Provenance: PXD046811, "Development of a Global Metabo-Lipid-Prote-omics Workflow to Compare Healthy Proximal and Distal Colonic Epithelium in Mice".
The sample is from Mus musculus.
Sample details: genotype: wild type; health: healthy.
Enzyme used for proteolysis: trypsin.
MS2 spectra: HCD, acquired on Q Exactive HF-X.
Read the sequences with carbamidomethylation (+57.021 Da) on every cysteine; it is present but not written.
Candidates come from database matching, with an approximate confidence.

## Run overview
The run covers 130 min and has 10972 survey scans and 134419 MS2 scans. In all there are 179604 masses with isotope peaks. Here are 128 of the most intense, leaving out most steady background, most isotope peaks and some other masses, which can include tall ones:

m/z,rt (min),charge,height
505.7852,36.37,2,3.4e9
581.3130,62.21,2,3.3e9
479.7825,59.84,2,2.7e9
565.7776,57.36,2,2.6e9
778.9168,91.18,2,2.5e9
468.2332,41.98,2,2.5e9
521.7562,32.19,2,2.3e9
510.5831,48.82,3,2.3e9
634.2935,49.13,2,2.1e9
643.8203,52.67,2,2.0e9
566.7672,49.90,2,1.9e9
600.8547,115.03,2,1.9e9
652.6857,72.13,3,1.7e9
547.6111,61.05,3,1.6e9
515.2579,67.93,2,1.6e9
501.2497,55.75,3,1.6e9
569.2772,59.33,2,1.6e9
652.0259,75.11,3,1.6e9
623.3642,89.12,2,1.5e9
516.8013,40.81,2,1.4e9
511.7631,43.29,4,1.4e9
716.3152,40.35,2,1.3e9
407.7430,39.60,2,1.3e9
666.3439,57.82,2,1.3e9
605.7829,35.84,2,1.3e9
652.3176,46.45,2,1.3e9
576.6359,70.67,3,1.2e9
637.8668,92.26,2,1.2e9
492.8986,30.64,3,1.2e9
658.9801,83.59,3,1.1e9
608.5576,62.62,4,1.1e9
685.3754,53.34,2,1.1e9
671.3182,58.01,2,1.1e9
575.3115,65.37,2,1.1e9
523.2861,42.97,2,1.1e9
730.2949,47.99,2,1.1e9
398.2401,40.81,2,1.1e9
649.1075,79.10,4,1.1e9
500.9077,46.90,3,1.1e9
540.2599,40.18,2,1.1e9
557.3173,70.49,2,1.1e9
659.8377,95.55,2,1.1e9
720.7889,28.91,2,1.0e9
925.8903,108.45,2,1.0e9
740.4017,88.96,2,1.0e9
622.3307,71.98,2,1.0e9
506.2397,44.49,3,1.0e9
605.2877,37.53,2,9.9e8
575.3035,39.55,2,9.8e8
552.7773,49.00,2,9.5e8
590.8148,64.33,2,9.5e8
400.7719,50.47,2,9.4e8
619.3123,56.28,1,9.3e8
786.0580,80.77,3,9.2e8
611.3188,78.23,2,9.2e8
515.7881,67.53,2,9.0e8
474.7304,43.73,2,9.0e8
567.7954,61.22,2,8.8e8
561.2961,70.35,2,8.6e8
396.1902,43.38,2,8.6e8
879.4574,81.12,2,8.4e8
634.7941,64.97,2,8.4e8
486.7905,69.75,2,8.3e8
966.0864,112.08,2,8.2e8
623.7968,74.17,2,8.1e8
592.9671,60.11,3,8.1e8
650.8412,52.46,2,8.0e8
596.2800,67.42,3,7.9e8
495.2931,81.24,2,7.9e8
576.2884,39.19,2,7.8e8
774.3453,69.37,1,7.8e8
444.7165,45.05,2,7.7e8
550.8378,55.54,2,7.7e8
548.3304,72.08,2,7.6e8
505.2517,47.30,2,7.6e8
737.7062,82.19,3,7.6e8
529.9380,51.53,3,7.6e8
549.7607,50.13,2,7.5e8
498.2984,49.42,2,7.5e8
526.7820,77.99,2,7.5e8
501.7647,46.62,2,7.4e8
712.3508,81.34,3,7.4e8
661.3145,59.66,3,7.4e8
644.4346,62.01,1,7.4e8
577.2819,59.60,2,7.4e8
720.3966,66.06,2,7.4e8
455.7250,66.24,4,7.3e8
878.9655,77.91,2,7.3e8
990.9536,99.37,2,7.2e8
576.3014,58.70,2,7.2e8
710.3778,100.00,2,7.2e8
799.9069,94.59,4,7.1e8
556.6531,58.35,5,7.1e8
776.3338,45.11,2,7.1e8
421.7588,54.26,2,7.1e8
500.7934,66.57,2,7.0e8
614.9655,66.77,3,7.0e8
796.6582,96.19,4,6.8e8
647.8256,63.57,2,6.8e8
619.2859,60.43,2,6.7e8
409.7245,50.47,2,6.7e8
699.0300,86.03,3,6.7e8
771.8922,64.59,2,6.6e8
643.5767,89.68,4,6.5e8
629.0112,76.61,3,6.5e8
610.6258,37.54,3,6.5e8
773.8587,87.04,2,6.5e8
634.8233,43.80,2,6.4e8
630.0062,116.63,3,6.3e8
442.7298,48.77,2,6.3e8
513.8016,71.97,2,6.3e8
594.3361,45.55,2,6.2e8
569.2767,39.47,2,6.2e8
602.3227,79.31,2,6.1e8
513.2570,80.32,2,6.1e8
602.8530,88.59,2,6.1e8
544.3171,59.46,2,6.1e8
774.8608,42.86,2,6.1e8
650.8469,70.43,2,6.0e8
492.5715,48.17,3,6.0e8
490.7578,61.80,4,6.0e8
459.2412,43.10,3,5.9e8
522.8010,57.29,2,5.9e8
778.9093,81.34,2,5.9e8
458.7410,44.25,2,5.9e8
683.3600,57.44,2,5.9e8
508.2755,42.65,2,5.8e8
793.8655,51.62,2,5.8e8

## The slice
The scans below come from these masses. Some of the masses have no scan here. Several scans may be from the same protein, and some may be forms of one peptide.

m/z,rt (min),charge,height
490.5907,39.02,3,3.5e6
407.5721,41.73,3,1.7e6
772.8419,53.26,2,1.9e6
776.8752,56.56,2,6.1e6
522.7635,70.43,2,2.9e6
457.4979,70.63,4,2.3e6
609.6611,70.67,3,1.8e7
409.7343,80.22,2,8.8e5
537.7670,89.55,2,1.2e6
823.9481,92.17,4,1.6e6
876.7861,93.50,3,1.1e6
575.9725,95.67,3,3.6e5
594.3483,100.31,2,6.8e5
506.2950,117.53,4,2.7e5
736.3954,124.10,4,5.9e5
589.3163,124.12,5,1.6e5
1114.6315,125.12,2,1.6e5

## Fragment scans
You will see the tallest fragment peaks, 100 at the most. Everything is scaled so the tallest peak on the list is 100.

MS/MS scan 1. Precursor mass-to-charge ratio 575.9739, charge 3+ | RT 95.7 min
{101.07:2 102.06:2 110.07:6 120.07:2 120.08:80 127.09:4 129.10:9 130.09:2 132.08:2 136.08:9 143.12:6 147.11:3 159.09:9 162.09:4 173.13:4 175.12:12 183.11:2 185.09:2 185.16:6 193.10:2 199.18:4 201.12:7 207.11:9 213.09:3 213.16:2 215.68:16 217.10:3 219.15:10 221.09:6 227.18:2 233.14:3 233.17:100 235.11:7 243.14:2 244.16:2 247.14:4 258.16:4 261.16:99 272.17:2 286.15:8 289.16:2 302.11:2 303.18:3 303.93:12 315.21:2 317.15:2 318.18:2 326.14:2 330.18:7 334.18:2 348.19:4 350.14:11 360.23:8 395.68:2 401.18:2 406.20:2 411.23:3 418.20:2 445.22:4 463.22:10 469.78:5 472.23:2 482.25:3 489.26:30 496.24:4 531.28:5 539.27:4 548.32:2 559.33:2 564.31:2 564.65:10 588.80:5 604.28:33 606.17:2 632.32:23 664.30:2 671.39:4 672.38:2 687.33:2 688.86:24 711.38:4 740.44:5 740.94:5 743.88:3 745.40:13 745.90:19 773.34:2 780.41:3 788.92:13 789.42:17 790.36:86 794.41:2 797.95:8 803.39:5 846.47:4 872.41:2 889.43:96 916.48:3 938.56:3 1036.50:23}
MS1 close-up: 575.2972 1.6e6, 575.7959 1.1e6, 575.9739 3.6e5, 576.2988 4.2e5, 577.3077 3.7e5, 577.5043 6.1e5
ID: FSLLSVNPVEFCRR at M+2 [0.98]
Protein: Protein angel homolog 2 (Angel2, Q8K1C0)
Marked peaks: {"y1 +R": 175.12, "y7²⁺": 482.25, "y8²⁺ +N": 539.27, "y9²⁺ +V": 588.80, "y10²⁺ +S": 632.32, "y11²⁺ +L": 688.86, "y12²⁺ +L": 745.40, "y13²⁺ +S": 788.92, "b2 +FS": 235.11, "b3 +L": 348.19, "b5 +LS": 548.32, "y13-NH3²⁺": 780.41, "b2-H2O": 217.10, "b3-H2O": 330.18, "a2": 207.11, "E immonium": 102.06, "F immonium": 120.08, "y12²⁺ M+1": 745.90, "y13²⁺ M+1": 789.42}

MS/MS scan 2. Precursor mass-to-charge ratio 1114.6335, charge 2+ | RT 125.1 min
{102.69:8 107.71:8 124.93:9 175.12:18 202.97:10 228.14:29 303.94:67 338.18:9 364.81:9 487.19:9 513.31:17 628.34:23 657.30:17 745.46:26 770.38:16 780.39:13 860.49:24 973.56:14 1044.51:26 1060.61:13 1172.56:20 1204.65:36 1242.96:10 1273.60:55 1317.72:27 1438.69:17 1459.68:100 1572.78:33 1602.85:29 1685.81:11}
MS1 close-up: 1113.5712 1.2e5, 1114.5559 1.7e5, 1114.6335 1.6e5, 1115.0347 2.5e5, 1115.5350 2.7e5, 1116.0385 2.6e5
ID: VQITAIGDILGSSIN[Deamidated]GLSSLIR [0.90]
Protein: CD109 antigen (Cd109, Q8R422)
Marked peaks: {"y1 +R": 175.12, "y7": 745.46, "y8 +N[Deamidated]": 860.49, "y9 +I": 973.56, "y10 +S": 1060.61, "y12 +GS": 1204.65, "y13 +L": 1317.72, "y16 +GDI": 1602.85, "b2 +VQ": 228.14, "b5 +ITA": 513.31}

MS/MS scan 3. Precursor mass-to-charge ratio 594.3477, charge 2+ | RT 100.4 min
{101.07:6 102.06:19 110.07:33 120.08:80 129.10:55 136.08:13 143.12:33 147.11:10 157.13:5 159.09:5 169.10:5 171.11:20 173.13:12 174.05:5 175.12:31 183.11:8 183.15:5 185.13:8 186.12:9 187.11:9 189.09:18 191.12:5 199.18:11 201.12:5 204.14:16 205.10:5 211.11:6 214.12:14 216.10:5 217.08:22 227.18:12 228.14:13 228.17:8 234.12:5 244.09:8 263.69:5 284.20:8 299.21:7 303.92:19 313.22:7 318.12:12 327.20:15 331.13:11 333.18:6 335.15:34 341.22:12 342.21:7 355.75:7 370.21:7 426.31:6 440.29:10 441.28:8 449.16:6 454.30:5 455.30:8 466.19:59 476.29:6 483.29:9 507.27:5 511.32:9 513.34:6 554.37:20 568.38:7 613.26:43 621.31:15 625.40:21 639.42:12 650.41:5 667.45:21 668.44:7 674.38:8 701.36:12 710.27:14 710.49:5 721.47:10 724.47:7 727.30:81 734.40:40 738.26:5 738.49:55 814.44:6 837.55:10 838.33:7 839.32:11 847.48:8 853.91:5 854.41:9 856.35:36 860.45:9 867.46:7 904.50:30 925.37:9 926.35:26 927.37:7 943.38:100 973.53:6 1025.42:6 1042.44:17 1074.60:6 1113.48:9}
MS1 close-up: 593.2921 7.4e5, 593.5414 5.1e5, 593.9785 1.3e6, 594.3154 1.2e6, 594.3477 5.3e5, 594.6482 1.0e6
ID: LGLGILNNAFR [0.99]
Protein: Nuclear factor NF-kappa-B p105 subunit (Nfkb1, P25799)
Marked peaks: {"y1 +R": 175.12, "y4 +NAF": 507.27, "y5 +N": 621.31, "y6 +L": 734.40, "y7 +I": 847.48, "y8 +G": 904.50, "y10 +GL": 1074.60, "b2 +LG": 171.11, "b3 +L": 284.20, "b4 +G": 341.22, "b5 +I": 454.30, "a2": 143.12, "a4": 313.22, "a5": 426.31, "F immonium": 120.08}
Probably co-isolated: VKNVLLAVSENFMCR [z=3] - b2 228.17, y2 335.15, b3 342.21, b4 441.28, y3 466.19, b5 554.37, y4 613.26, b6 667.45, y5 727.30, b7 738.49, b8 837.55, y6 856.35, y7 943.38, y9 1113.48

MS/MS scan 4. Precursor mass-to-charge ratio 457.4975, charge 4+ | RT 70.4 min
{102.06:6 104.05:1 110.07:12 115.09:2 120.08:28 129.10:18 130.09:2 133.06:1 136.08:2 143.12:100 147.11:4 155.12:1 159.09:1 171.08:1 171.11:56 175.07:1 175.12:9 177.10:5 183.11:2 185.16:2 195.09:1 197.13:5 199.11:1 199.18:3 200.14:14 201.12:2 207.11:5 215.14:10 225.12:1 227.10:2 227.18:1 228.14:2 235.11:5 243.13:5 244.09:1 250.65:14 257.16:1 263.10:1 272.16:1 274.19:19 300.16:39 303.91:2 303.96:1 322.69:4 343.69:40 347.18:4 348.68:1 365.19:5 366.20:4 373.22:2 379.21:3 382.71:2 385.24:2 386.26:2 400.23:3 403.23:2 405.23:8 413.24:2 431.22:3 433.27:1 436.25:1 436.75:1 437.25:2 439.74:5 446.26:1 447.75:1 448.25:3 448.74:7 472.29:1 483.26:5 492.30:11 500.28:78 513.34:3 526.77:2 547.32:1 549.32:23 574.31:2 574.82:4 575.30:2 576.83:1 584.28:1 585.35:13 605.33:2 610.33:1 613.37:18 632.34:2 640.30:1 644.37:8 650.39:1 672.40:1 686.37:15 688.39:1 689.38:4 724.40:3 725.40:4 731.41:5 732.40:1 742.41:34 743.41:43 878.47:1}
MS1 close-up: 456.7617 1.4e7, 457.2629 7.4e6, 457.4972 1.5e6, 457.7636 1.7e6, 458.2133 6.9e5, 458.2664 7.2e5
ID: GLKLTFDSSFSPNTGKK [0.99]
Protein: Non-selective voltage-gated ion channel VDAC1 (Vdac1, Q60932)
Marked peaks: {"y1 +K": 147.11, "y4 +TGK": 433.27, "y5 +N": 547.32, "y5³⁺": 183.11, "y6 +P": 644.37, "y6²⁺": 322.69, "y7 +S": 731.41, "y7²⁺": 366.20, "y8 +F": 878.47, "y8²⁺": 439.74, "y9²⁺ +S": 483.26, "y10²⁺ +S": 526.77, "y11²⁺ +D": 584.28, "b2 +GL": 171.11, "b5 +KLT": 513.34, "y1-H2O": 129.10, "y1-NH3": 130.09, "y8-NH3²⁺": 431.22, "a2": 143.12, "F immonium": 120.08}

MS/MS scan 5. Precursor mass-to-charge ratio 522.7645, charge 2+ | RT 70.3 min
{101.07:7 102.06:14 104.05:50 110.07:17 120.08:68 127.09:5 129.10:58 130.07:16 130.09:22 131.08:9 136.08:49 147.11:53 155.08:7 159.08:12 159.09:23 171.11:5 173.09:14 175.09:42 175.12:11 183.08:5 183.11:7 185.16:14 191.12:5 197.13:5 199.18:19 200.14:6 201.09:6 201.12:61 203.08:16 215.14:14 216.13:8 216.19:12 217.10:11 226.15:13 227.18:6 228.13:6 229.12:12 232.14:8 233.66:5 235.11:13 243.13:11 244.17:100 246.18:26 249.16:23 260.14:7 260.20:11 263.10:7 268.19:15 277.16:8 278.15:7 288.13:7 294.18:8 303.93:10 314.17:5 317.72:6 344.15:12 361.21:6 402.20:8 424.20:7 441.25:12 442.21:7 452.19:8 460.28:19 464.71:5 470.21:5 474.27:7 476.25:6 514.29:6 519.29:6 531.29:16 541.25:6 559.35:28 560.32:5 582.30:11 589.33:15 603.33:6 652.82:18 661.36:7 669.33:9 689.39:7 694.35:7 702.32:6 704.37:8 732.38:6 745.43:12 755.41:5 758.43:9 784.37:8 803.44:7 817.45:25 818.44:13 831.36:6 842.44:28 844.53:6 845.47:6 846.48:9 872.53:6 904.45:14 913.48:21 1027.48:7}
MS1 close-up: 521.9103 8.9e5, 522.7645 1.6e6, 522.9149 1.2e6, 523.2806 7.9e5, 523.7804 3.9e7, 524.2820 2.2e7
ID: MASTNVFFK [0.99]
Protein: CD109 antigen (Cd109, Q8R422)
Marked peaks: {"y1 +K": 147.11, "y2 +F": 294.18, "y3 +F": 441.25, "y6 +TNV": 755.41, "y7 +S": 842.44, "y8 +A": 913.48, "b2 +MA": 203.08, "y1-H2O": 129.10, "y1-NH3": 130.09, "y2-NH3": 277.16, "a2": 175.09, "int. STNV": 402.20, "M immonium": 104.05, "F immonium": 120.08}

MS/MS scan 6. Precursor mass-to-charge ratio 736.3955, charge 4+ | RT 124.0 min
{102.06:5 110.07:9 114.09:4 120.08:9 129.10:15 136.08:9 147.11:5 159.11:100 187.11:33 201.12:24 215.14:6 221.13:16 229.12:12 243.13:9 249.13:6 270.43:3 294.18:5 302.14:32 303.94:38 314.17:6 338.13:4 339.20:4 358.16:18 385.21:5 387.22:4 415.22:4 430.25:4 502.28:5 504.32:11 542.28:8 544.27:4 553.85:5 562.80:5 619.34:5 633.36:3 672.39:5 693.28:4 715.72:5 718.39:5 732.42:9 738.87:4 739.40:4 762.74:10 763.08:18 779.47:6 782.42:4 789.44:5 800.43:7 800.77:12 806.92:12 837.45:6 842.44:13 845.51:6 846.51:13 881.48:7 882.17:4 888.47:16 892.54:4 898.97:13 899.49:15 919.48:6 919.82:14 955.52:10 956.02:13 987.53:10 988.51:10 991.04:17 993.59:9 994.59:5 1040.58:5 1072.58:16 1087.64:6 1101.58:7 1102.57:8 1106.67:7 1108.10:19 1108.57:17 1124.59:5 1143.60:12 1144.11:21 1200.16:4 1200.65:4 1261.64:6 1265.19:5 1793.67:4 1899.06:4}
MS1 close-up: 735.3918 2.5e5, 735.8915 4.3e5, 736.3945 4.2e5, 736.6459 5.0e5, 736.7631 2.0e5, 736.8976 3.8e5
ID: SVDIEIAAYALLAHTLHHVSEGIPVMR [0.99]
Protein: CD109 antigen (Cd109, Q8R422)
Marked peaks: {"y4": 502.28, "y6 +GI": 672.39, "y8 +SE": 888.47, "y9 +V": 987.53, "y10 +H": 1124.59, "y10²⁺": 562.80, "y11 +H": 1261.64, "y14²⁺ +HTL": 806.92, "y15²⁺ +A": 842.44, "y16²⁺ +L": 898.97, "y17²⁺ +L": 955.52, "y18²⁺ +A": 991.04, "y19²⁺ +Y": 1072.58, "y20²⁺ +A": 1108.10, "y21²⁺ +A": 1143.60, "y21³⁺": 762.74, "y22²⁺ +I": 1200.16, "y22³⁺": 800.43, "y25³⁺ +DIE": 919.48, "b2 +SV": 187.11, "b3 +D": 302.14, "b4 +I": 415.22, "b5 +E": 544.27, "y4-NH3²⁺": 243.13, "a2": 159.11, "a4": 387.22, "int. DI-CO": 201.12, "int. TL": 215.14, "int. DI": 229.12, "int. EIA": 314.17, "int. DIE": 358.16, "int. EIAA": 385.21, "E immonium": 102.06, "H immonium": 110.07, "Y immonium": 136.08, "y21³⁺ M+1": 763.08, "y22³⁺ M+1": 800.77, "y25³⁺ M+1": 919.82, "y17²⁺ M+1": 956.02, "y21²⁺ M+1": 1144.11}

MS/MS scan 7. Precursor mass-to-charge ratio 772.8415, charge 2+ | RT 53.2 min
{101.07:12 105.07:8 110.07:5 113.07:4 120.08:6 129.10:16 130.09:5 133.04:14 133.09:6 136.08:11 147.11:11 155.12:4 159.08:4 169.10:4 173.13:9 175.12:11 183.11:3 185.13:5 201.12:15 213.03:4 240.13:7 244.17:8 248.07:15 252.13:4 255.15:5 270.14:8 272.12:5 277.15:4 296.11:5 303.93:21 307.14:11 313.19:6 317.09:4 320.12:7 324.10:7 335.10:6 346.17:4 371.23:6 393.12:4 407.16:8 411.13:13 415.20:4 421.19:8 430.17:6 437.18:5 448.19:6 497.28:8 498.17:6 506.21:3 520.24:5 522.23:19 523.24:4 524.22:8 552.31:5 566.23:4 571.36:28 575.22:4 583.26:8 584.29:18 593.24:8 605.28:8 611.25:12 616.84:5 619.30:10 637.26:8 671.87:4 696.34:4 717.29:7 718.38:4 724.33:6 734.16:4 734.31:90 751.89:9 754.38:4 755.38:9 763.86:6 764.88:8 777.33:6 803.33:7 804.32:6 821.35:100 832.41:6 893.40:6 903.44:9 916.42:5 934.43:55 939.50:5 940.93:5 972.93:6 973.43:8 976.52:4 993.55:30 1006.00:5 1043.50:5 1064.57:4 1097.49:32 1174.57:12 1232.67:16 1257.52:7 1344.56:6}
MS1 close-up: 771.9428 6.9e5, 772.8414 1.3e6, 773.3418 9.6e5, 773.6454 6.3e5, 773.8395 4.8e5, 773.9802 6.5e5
ID: LSSCYLSPDTNCK [0.99]
Protein: CD109 antigen (Cd109, Q8R422)
Marked peaks: {"y1 +K": 147.11, "y2 +C": 307.14, "y3 +N": 421.19, "y4 +T": 522.23, "y5 +D": 637.26, "y6 +P": 734.31, "y7 +S": 821.35, "y8 +L": 934.43, "y9 +Y": 1097.49, "y10 +C": 1257.52, "y11 +S": 1344.56, "b2 +LS": 201.12, "b4 +SC": 448.19, "b5 +Y": 611.25, "b6 +L": 724.33, "y1-H2O": 129.10, "y1-NH3": 130.09, "y6-NH3": 717.29, "y7-H2O": 803.33, "y7-NH3": 804.32, "y8-H2O": 916.42, "b2-H2O": 183.11, "b3-H2O": 270.14, "b4-H2O": 430.17, "b5-H2O": 593.24, "a2": 173.13, "a5": 583.26, "a6": 696.34, "int. SC": 248.07, "int. YL": 277.15, "int. CY-CO": 296.11, "int. SSC-H2O": 317.09, "int. CY": 324.10, "int. SSC": 335.10, "int. SCY-H2O": 393.12, "int. SCY": 411.13, "int. CYL": 437.18, "int. SSCY": 498.17, "int. SCYL": 524.22, "C(cam) immonium": 133.04, "Y immonium": 136.08}

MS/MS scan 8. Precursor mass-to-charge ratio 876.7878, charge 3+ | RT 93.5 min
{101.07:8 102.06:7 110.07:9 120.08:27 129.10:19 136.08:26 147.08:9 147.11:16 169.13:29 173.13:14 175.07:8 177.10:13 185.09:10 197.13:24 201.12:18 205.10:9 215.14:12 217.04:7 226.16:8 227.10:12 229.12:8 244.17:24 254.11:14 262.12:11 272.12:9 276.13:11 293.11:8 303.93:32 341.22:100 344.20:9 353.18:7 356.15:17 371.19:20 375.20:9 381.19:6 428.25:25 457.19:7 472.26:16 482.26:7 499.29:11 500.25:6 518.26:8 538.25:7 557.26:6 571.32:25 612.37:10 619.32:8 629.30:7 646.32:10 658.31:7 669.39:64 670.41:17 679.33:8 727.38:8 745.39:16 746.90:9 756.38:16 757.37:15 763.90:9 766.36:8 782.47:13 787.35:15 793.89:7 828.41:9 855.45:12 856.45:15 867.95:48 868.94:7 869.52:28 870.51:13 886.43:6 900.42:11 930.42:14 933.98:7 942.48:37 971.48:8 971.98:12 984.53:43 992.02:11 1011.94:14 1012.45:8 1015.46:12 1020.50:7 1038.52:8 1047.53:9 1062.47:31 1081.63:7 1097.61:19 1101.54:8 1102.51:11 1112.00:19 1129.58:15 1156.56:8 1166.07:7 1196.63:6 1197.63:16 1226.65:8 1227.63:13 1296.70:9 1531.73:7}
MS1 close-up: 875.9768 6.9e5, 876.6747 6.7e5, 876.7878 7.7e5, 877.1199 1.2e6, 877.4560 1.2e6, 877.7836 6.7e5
ID: SSPVFQVPKDDTTELDSLGLASPPK [0.99]
Protein: Predicted gene, 56451 (Gm56451, A0A338P6I9)
Marked peaks: {"y1 +K": 147.11, "y2 +P": 244.17, "y3 +P": 341.22, "y4 +S": 428.25, "y5 +A": 499.29, "y6 +L": 612.37, "y7 +G": 669.39, "y8 +L": 782.47, "y9 +S": 869.52, "y10 +D": 984.53, "y11 +L": 1097.61, "y12 +E": 1226.65, "y18²⁺": 942.48, "y19²⁺ +V": 992.02, "y21²⁺ +FQ": 1129.58, "y23²⁺ +PV": 1227.63, "b2 +SS": 175.07, "b3 +P": 272.12, "b4 +V": 371.19, "b5 +F": 518.26, "b6 +Q": 646.32, "b7 +V": 745.39, "b14": 1531.73, "b14²⁺": 766.36, "y1-H2O": 129.10, "y2-H2O": 226.16, "y5-NH3": 482.26, "y18-NH3²⁺": 933.98, "y20-NH3²⁺": 1047.53, "b3-H2O": 254.11, "b4-H2O": 353.18, "b5-H2O": 500.25, "b6-NH3": 629.30, "b7-H2O": 727.38, "b14-H2O²⁺": 757.37, "b18-H2O²⁺": 971.48, "b18-NH3²⁺": 971.98, "a2": 147.08, "int. PV-CO": 169.13, "int. SL-CO": 173.13, "int. SP": 185.09, "int. PV": 197.13, "int. SL": 201.12, "int. LD": 229.12, "int. FQ": 276.13, "int. PVF": 344.20, "int. VFQ": 375.20, "int. PVFQ": 472.26, "int. PVFQV": 571.32, "int. PKDDTT": 658.31, "Q immonium": 101.07, "E immonium": 102.06, "F immonium": 120.08}

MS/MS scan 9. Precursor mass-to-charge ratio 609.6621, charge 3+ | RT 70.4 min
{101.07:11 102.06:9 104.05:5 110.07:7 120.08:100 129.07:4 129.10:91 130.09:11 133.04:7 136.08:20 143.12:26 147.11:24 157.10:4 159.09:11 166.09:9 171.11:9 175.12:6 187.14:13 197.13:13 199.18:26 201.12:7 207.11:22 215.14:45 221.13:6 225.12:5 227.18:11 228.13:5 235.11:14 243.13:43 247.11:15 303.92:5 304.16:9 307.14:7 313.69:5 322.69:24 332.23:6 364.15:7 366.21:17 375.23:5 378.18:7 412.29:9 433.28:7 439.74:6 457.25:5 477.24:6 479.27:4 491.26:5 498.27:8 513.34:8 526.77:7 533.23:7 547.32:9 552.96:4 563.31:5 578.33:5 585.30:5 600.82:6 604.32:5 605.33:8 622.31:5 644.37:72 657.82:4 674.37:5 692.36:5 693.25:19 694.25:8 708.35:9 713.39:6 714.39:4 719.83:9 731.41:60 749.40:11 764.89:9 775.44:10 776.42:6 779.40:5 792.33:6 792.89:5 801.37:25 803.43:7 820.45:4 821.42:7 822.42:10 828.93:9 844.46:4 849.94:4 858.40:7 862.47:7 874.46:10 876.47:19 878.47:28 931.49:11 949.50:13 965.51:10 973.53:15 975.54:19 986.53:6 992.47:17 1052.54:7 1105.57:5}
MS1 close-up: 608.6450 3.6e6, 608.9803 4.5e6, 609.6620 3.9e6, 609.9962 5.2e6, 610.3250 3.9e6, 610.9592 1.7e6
The same neutral mass as scan 4, at another charge and at about the same time. The peaks in common include scan 4's y5, y6, y6²⁺, y7, y7²⁺, y8, y8²⁺ and y10²⁺.
ID: GLKLTFDSSFSPNTGKK [0.99]
Protein: Non-selective voltage-gated ion channel VDAC1 (Vdac1, Q60932)
Marked peaks: {"y1 +K": 147.11, "y3 +GK": 332.23, "y4 +T": 433.28, "y5 +N": 547.32, "y6 +P": 644.37, "y6²⁺": 322.69, "y7 +S": 731.41, "y7²⁺": 366.21, "y8 +F": 878.47, "y8²⁺": 439.74, "y9 +S": 965.51, "y10 +S": 1052.54, "y10²⁺": 526.77, "y12²⁺ +FD": 657.82, "y13²⁺ +T": 708.35, "y14²⁺ +L": 764.89, "y15²⁺ +K": 828.93, "y15³⁺": 552.96, "b2 +GL": 171.11, "b4 +KL": 412.29, "b5 +T": 513.34, "b7 +FD": 775.44, "b8 +S": 862.47, "b9 +S": 949.50, "y1-H2O": 129.10, "y1-NH3": 130.09, "y6-H2O²⁺": 313.69, "y7-H2O": 713.39, "y16-H2O²⁺": 876.47, "b8-H2O": 844.46, "b9-H2O": 931.49, "a2": 143.12, "int. LT-CO": 187.14, "int. LT-H2O": 197.13, "int. SF-CO": 207.11, "int. LT": 215.14, "int. SF": 235.11, "int. TFD": 364.15, "int. PNTGK": 498.27, "F immonium": 120.08}

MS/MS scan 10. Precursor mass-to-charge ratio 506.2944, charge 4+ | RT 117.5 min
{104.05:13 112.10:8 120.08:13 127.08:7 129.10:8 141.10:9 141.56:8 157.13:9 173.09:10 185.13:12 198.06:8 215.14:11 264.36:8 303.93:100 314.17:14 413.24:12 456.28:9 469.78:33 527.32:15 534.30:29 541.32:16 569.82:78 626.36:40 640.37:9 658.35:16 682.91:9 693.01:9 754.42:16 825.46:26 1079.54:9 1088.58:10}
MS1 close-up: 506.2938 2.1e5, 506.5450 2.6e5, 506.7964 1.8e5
ID: LTQLAMLLAEIANVTHRK [0.99]
Protein: Protein angel homolog 2 (Angel2, Q8K1C0)
Marked peaks: {"y4": 541.32, "y6 +NV": 754.42, "y7 +A": 825.46, "y7²⁺": 413.24, "y8²⁺ +I": 469.78, "y9²⁺ +E": 534.30, "y10²⁺ +A": 569.82, "y11²⁺ +L": 626.36, "y12²⁺ +L": 682.91, "b2 +LT": 215.14, "b4 +QL": 456.28, "b5 +A": 527.32, "b6 +M": 658.35, "y1-H2O": 129.10, "int. LA-CO": 157.13, "int. LA": 185.13, "int. LAE": 314.17, "M immonium": 104.05}

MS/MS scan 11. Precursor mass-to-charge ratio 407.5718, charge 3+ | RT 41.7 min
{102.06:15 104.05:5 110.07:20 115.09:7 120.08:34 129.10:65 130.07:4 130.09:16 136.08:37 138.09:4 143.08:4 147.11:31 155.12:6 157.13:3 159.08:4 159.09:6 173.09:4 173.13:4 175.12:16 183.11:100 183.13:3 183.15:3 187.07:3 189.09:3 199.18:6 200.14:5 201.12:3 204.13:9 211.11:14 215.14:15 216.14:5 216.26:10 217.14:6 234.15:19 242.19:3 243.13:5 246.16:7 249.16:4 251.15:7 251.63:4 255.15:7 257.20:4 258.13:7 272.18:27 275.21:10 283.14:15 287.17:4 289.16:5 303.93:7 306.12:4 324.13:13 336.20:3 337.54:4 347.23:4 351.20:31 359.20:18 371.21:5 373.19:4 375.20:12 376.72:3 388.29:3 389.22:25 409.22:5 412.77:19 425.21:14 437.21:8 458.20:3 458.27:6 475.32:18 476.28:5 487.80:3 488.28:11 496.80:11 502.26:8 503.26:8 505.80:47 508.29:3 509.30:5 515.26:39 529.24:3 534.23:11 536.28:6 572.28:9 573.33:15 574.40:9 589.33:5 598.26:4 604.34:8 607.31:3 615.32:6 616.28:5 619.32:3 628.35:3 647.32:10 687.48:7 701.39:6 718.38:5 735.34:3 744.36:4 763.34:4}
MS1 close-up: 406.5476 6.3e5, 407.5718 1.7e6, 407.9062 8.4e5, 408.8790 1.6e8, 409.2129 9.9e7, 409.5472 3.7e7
ID: KKVFETLEAR [0.90]
Protein: Nuclear factor NF-kappa-B p105 subunit (Nfkb1, P25799)
Marked peaks: {"y1 +R": 175.12, "y2 +A": 246.16, "y3 +E": 375.20, "y4 +L": 488.28, "y5 +T": 589.33, "y6 +E": 718.38, "b2 +KK": 257.20, "b2²⁺": 129.10, "E immonium": 102.06, "F immonium": 120.08}

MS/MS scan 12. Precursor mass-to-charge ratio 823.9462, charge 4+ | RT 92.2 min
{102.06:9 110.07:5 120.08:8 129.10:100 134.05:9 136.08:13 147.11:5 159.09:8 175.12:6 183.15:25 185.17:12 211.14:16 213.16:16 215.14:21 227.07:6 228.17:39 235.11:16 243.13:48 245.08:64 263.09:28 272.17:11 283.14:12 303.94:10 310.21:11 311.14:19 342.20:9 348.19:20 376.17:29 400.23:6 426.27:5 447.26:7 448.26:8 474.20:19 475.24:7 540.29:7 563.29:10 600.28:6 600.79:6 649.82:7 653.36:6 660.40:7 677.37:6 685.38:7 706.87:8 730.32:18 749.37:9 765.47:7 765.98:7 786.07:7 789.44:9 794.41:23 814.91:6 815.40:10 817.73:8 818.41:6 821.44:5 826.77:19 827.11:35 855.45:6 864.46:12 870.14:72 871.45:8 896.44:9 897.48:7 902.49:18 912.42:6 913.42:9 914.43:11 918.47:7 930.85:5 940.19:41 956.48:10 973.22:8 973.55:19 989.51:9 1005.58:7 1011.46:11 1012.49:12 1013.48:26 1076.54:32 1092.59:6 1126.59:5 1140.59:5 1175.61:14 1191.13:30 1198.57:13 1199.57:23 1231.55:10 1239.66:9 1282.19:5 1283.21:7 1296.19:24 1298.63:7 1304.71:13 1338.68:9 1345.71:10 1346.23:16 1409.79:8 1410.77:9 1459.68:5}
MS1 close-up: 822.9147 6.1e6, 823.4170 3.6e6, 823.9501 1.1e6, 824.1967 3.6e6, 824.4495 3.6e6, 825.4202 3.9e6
ID: VKPTLMTVRPPVPLPASSHPASTNEPIVLED [0.90]
Protein: Metastasis-associated protein MTA2 (Mta2, Q9R190)
Marked peaks: {"y1 +D": 134.05, "y2 +E": 263.09, "y3 +L": 376.17, "y4 +V": 475.24, "y6 +PI": 685.38, "b2 +VK": 228.17, "b4 +PT": 426.27, "b12²⁺": 660.40, "b14²⁺ +PL": 765.47, "b24³⁺": 827.11, "b25²⁺ +E": 1304.71, "b25³⁺": 870.14, "b26³⁺ +P": 902.49, "b27²⁺ +I": 1409.79, "b27³⁺": 940.19, "b28³⁺ +V": 973.22, "y2-H2O": 245.08, "y9-NH3": 1012.49, "y21-H2O²⁺": 1076.54, "b2-NH3": 211.14, "b6-NH3": 653.36, "b25-NH3²⁺": 1296.19, "int. VPL": 310.21, "int. VLE": 342.20, "E immonium": 102.06, "H immonium": 110.07, "b14²⁺ M+1": 765.98, "b28³⁺ M+1": 973.55}
Probably co-isolated: GTWEKPGDAAPMGYDFWYQPR [z=3] - y1 175.12, y2 272.17, y3 400.23, b4 474.20, y4 563.29, y5 749.37, y6 896.44, y9 1231.55

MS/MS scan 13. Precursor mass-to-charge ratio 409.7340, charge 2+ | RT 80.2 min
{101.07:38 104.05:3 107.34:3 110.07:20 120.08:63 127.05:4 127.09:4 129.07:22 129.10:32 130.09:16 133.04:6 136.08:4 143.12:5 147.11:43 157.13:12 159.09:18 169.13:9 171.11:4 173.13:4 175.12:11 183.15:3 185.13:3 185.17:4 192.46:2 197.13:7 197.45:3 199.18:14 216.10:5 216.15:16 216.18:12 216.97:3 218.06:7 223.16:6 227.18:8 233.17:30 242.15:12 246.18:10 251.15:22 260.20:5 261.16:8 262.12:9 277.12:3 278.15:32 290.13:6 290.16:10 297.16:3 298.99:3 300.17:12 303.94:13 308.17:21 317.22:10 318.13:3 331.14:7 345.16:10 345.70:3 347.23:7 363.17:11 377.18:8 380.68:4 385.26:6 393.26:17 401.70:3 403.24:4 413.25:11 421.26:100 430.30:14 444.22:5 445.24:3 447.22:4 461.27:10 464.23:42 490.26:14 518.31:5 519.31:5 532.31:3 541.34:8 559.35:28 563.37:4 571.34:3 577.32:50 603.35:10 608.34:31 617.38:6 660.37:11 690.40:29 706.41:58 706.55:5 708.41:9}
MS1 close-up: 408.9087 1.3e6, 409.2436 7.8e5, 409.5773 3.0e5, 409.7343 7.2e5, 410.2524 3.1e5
ID: GALLWMK [0.95]
Protein: Islet cell autoantigen 1 (Ica1, P97411) (or a close relative)
Marked peaks: {"y1 +K": 147.11, "y2 +M": 278.15, "y3 +W": 464.23, "y4 +L": 577.32, "y5 +L": 690.40, "y5²⁺": 345.70, "b2 +GA": 129.07, "b3 +L": 242.15, "y1-H2O": 129.10, "y1-NH3": 130.09, "a2": 101.07, "int. LLW": 413.25, "M immonium": 104.05, "W immonium": 159.09}
Probably co-isolated: HLGLPVFNTVK [z=3] - y2 246.18, b2 251.15, b3 308.17, y3 347.23, b4 421.26, y4 461.27, b5 518.31, y5 608.34, b6 617.38

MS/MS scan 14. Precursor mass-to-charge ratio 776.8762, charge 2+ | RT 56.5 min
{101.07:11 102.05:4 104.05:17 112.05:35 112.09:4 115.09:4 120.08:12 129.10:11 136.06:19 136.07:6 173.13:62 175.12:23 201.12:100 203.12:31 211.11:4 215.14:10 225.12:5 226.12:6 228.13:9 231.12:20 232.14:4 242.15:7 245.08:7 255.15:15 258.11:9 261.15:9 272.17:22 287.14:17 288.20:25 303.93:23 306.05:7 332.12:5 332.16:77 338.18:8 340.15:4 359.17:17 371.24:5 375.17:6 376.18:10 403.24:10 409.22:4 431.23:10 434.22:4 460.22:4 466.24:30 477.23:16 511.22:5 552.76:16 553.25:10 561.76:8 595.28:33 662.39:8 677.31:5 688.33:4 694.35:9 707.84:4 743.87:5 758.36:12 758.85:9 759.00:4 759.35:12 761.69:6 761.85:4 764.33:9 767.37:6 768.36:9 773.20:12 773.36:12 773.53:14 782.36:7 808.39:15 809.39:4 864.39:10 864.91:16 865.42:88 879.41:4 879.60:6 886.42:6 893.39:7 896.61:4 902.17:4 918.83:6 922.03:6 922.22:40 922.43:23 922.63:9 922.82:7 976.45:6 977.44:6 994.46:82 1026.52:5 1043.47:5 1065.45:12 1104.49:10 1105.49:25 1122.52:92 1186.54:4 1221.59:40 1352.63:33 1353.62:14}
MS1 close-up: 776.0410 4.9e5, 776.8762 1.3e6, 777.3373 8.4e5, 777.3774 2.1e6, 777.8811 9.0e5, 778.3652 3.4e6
ID: TVMVQEGNVEGAYR [0.99]
Protein: Small ribosomal subunit protein bS21m (Mrps21, P58059)
Marked peaks: {"y1 +R": 175.12, "y2 +Y": 338.18, "y3 +A": 409.22, "y4 +G": 466.24, "y5 +E": 595.28, "y6 +V": 694.35, "y7 +N": 808.39, "y8 +G": 865.42, "y9 +E": 994.46, "y10 +Q": 1122.52, "y10²⁺": 561.76, "y11 +V": 1221.59, "y12 +M": 1352.63, "b2 +TV": 201.12, "b3 +M": 332.16, "b4 +V": 431.23, "b6 +QE": 688.33, "y9-H2O": 976.45, "y9-NH3": 977.44, "y10-H2O": 1104.49, "y10-NH3": 1105.49, "y10-H2O²⁺": 552.76, "y10-NH3²⁺": 553.25, "a2": 173.13, "a4": 403.24, "parent-NH3²⁺": 768.36, "int. VM-CO": 203.12, "int. VQ": 228.13, "int. VM": 231.12, "int. QE": 258.11, "int. MVQ": 359.17, "Q immonium": 101.07, "E immonium": 102.05, "M immonium": 104.05, "R-NH3 immonium": 112.09, "Y immonium": 136.07}

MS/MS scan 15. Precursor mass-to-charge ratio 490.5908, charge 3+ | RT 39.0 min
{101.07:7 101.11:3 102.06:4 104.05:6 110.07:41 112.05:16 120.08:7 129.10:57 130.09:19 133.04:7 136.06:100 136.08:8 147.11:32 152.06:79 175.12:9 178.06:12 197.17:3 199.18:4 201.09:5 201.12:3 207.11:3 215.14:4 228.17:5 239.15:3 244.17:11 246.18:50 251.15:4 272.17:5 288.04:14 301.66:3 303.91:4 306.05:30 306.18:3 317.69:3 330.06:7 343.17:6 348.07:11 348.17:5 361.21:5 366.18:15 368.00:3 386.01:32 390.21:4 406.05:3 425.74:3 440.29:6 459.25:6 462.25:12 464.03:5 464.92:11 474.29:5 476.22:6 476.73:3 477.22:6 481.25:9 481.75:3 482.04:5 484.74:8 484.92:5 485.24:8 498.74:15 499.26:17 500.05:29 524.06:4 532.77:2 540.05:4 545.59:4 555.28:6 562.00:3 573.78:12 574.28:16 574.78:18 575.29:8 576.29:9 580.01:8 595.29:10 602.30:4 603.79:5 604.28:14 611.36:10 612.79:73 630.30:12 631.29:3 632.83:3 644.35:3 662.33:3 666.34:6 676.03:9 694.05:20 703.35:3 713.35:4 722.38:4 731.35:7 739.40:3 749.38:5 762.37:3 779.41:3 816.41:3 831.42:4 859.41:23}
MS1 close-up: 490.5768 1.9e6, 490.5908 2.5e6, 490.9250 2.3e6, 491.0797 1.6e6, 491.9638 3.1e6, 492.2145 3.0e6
ID: VRENMTQHLDVK [0.99]
Protein: Calcium-transporting ATPase (Atp2b4, E9Q828)
Marked peaks: {"y1 +K": 147.11, "y2 +V": 246.18, "y3 +D": 361.21, "y4 +L": 474.29, "y5 +H": 611.36, "y5²⁺": 306.18, "y6 +Q": 739.40, "b4": 499.26, "b5 +M": 630.30, "b6 +T": 731.35, "b6²⁺": 366.18, "b7 +Q": 859.41, "b8²⁺ +H": 498.74, "b9²⁺ +L": 555.28, "b10²⁺ +D": 612.79, "b11²⁺ +V": 662.33, "y1-H2O": 129.10, "y1-NH3": 130.09, "y2-H2O": 228.17, "y6-NH3": 722.38, "b2-NH3": 239.15, "b2-NH3²⁺": 120.08, "b4-H2O": 481.25, "b6-H2O": 713.35, "b10-H2O²⁺": 603.79, "b10-NH3²⁺": 604.28, "a7": 831.42, "parent-NH3³⁺": 484.92, "Q immonium": 101.07, "K immonium": 101.11, "E immonium": 102.06, "M immonium": 104.05, "H immonium": 110.07}

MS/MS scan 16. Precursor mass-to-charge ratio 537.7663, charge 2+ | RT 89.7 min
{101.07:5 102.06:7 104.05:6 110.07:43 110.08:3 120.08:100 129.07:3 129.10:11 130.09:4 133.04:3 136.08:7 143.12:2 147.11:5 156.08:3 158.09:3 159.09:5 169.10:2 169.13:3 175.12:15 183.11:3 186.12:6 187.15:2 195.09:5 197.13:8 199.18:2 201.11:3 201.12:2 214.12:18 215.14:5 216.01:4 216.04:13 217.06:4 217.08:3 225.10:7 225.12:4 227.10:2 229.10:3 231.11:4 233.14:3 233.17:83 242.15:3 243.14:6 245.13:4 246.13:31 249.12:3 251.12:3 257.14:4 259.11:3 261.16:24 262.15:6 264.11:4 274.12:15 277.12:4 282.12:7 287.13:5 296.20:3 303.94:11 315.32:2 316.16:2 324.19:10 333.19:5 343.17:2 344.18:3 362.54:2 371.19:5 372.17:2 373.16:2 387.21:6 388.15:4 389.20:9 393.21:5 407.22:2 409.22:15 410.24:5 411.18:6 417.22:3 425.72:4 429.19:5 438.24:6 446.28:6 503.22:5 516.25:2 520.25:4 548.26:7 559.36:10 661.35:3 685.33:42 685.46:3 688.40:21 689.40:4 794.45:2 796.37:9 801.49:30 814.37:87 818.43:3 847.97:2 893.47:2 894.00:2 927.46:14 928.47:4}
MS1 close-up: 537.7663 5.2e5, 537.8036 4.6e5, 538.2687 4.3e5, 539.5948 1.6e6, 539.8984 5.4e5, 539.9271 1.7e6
ID: FLEFEFSR [0.99]
Protein: CD109 antigen (Cd109, Q8R422)
Marked peaks: {"y1 +R": 175.12, "y2 +S": 262.15, "y3 +F": 409.22, "y5 +FE": 685.33, "y5²⁺": 343.17, "y6 +E": 814.37, "y7 +L": 927.46, "b2 +FL": 261.16, "y1-NH3": 158.09, "y2-NH3": 245.13, "y4-H2O": 520.25, "y6-H2O": 796.37, "a2": 233.17, "int. LE-CO": 215.14, "int. LE-H2O": 225.12, "int. LE": 243.14, "int. EF-CO": 249.12, "int. EF-H2O": 259.11, "int. EF": 277.12, "E immonium": 102.06, "F immonium": 120.08}
Probably co-isolated: CLIEILASR [z=2] - b2 274.12, y3 333.19, b3 387.21, y4 446.28, y6 688.40, y7 801.49

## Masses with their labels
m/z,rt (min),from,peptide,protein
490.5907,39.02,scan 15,VRENMTQHLDVK,Atp2b4
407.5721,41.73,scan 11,KKVFETLEAR,Nfkb1
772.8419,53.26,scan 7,LSSCYLSPDTNCK,Cd109
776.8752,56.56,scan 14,TVMVQEGNVEGAYR,Mrps21
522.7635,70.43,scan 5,MASTNVFFK,Cd109
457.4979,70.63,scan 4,GLKLTFDSSFSPNTGKK,Vdac1
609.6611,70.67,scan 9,GLKLTFDSSFSPNTGKK,Vdac1
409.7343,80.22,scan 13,GALLWMK,Ica1 (or a close relative)
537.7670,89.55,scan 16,FLEFEFSR,Cd109
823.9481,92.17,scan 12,VKPTLMTVRPPVPLPASSHPASTNEPIVLED,Mta2
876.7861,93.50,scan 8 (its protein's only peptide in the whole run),SSPVFQVPKDDTTELDSLGLASPPK,"Predicted gene, 56451 (A0A338P6I9) (rests on one peptide)"
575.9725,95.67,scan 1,FSLLSVNPVEFCRR at M+2,Angel2
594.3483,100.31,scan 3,LGLGILNNAFR,Nfkb1
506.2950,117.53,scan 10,LTQLAMLLAEIANVTHRK,Angel2
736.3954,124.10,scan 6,SVDIEIAAYALLAHTLHHVSEGIPVMR,Cd109
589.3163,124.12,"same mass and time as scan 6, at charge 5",SVDIEIAAYALLAHTLHHVSEGIPVMR,Cd109
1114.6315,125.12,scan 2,VQITAIGDILGSSIN[Deamidated]GLSSLIR,Cd109

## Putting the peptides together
- Scans 1 and 10: 2 peptides of Protein angel homolog 2 (Angel2, Q8K1C0). These scans cover residues 263-276 and 322-339 of its 544 residues.
- Scans 2, 5, 6, 7 and 16: 5 peptides of CD109 antigen (Cd109, Q8R422). These scans cover residues 342-350, 897-918, 1076-1083, 1141-1167 and 1401-1413 of its 1442 residues.
- Scans 3 and 11: 2 peptides of Nuclear factor NF-kappa-B p105 subunit (Nfkb1, P25799). These scans cover residues 145-154 and 835-845 of its 971 residues.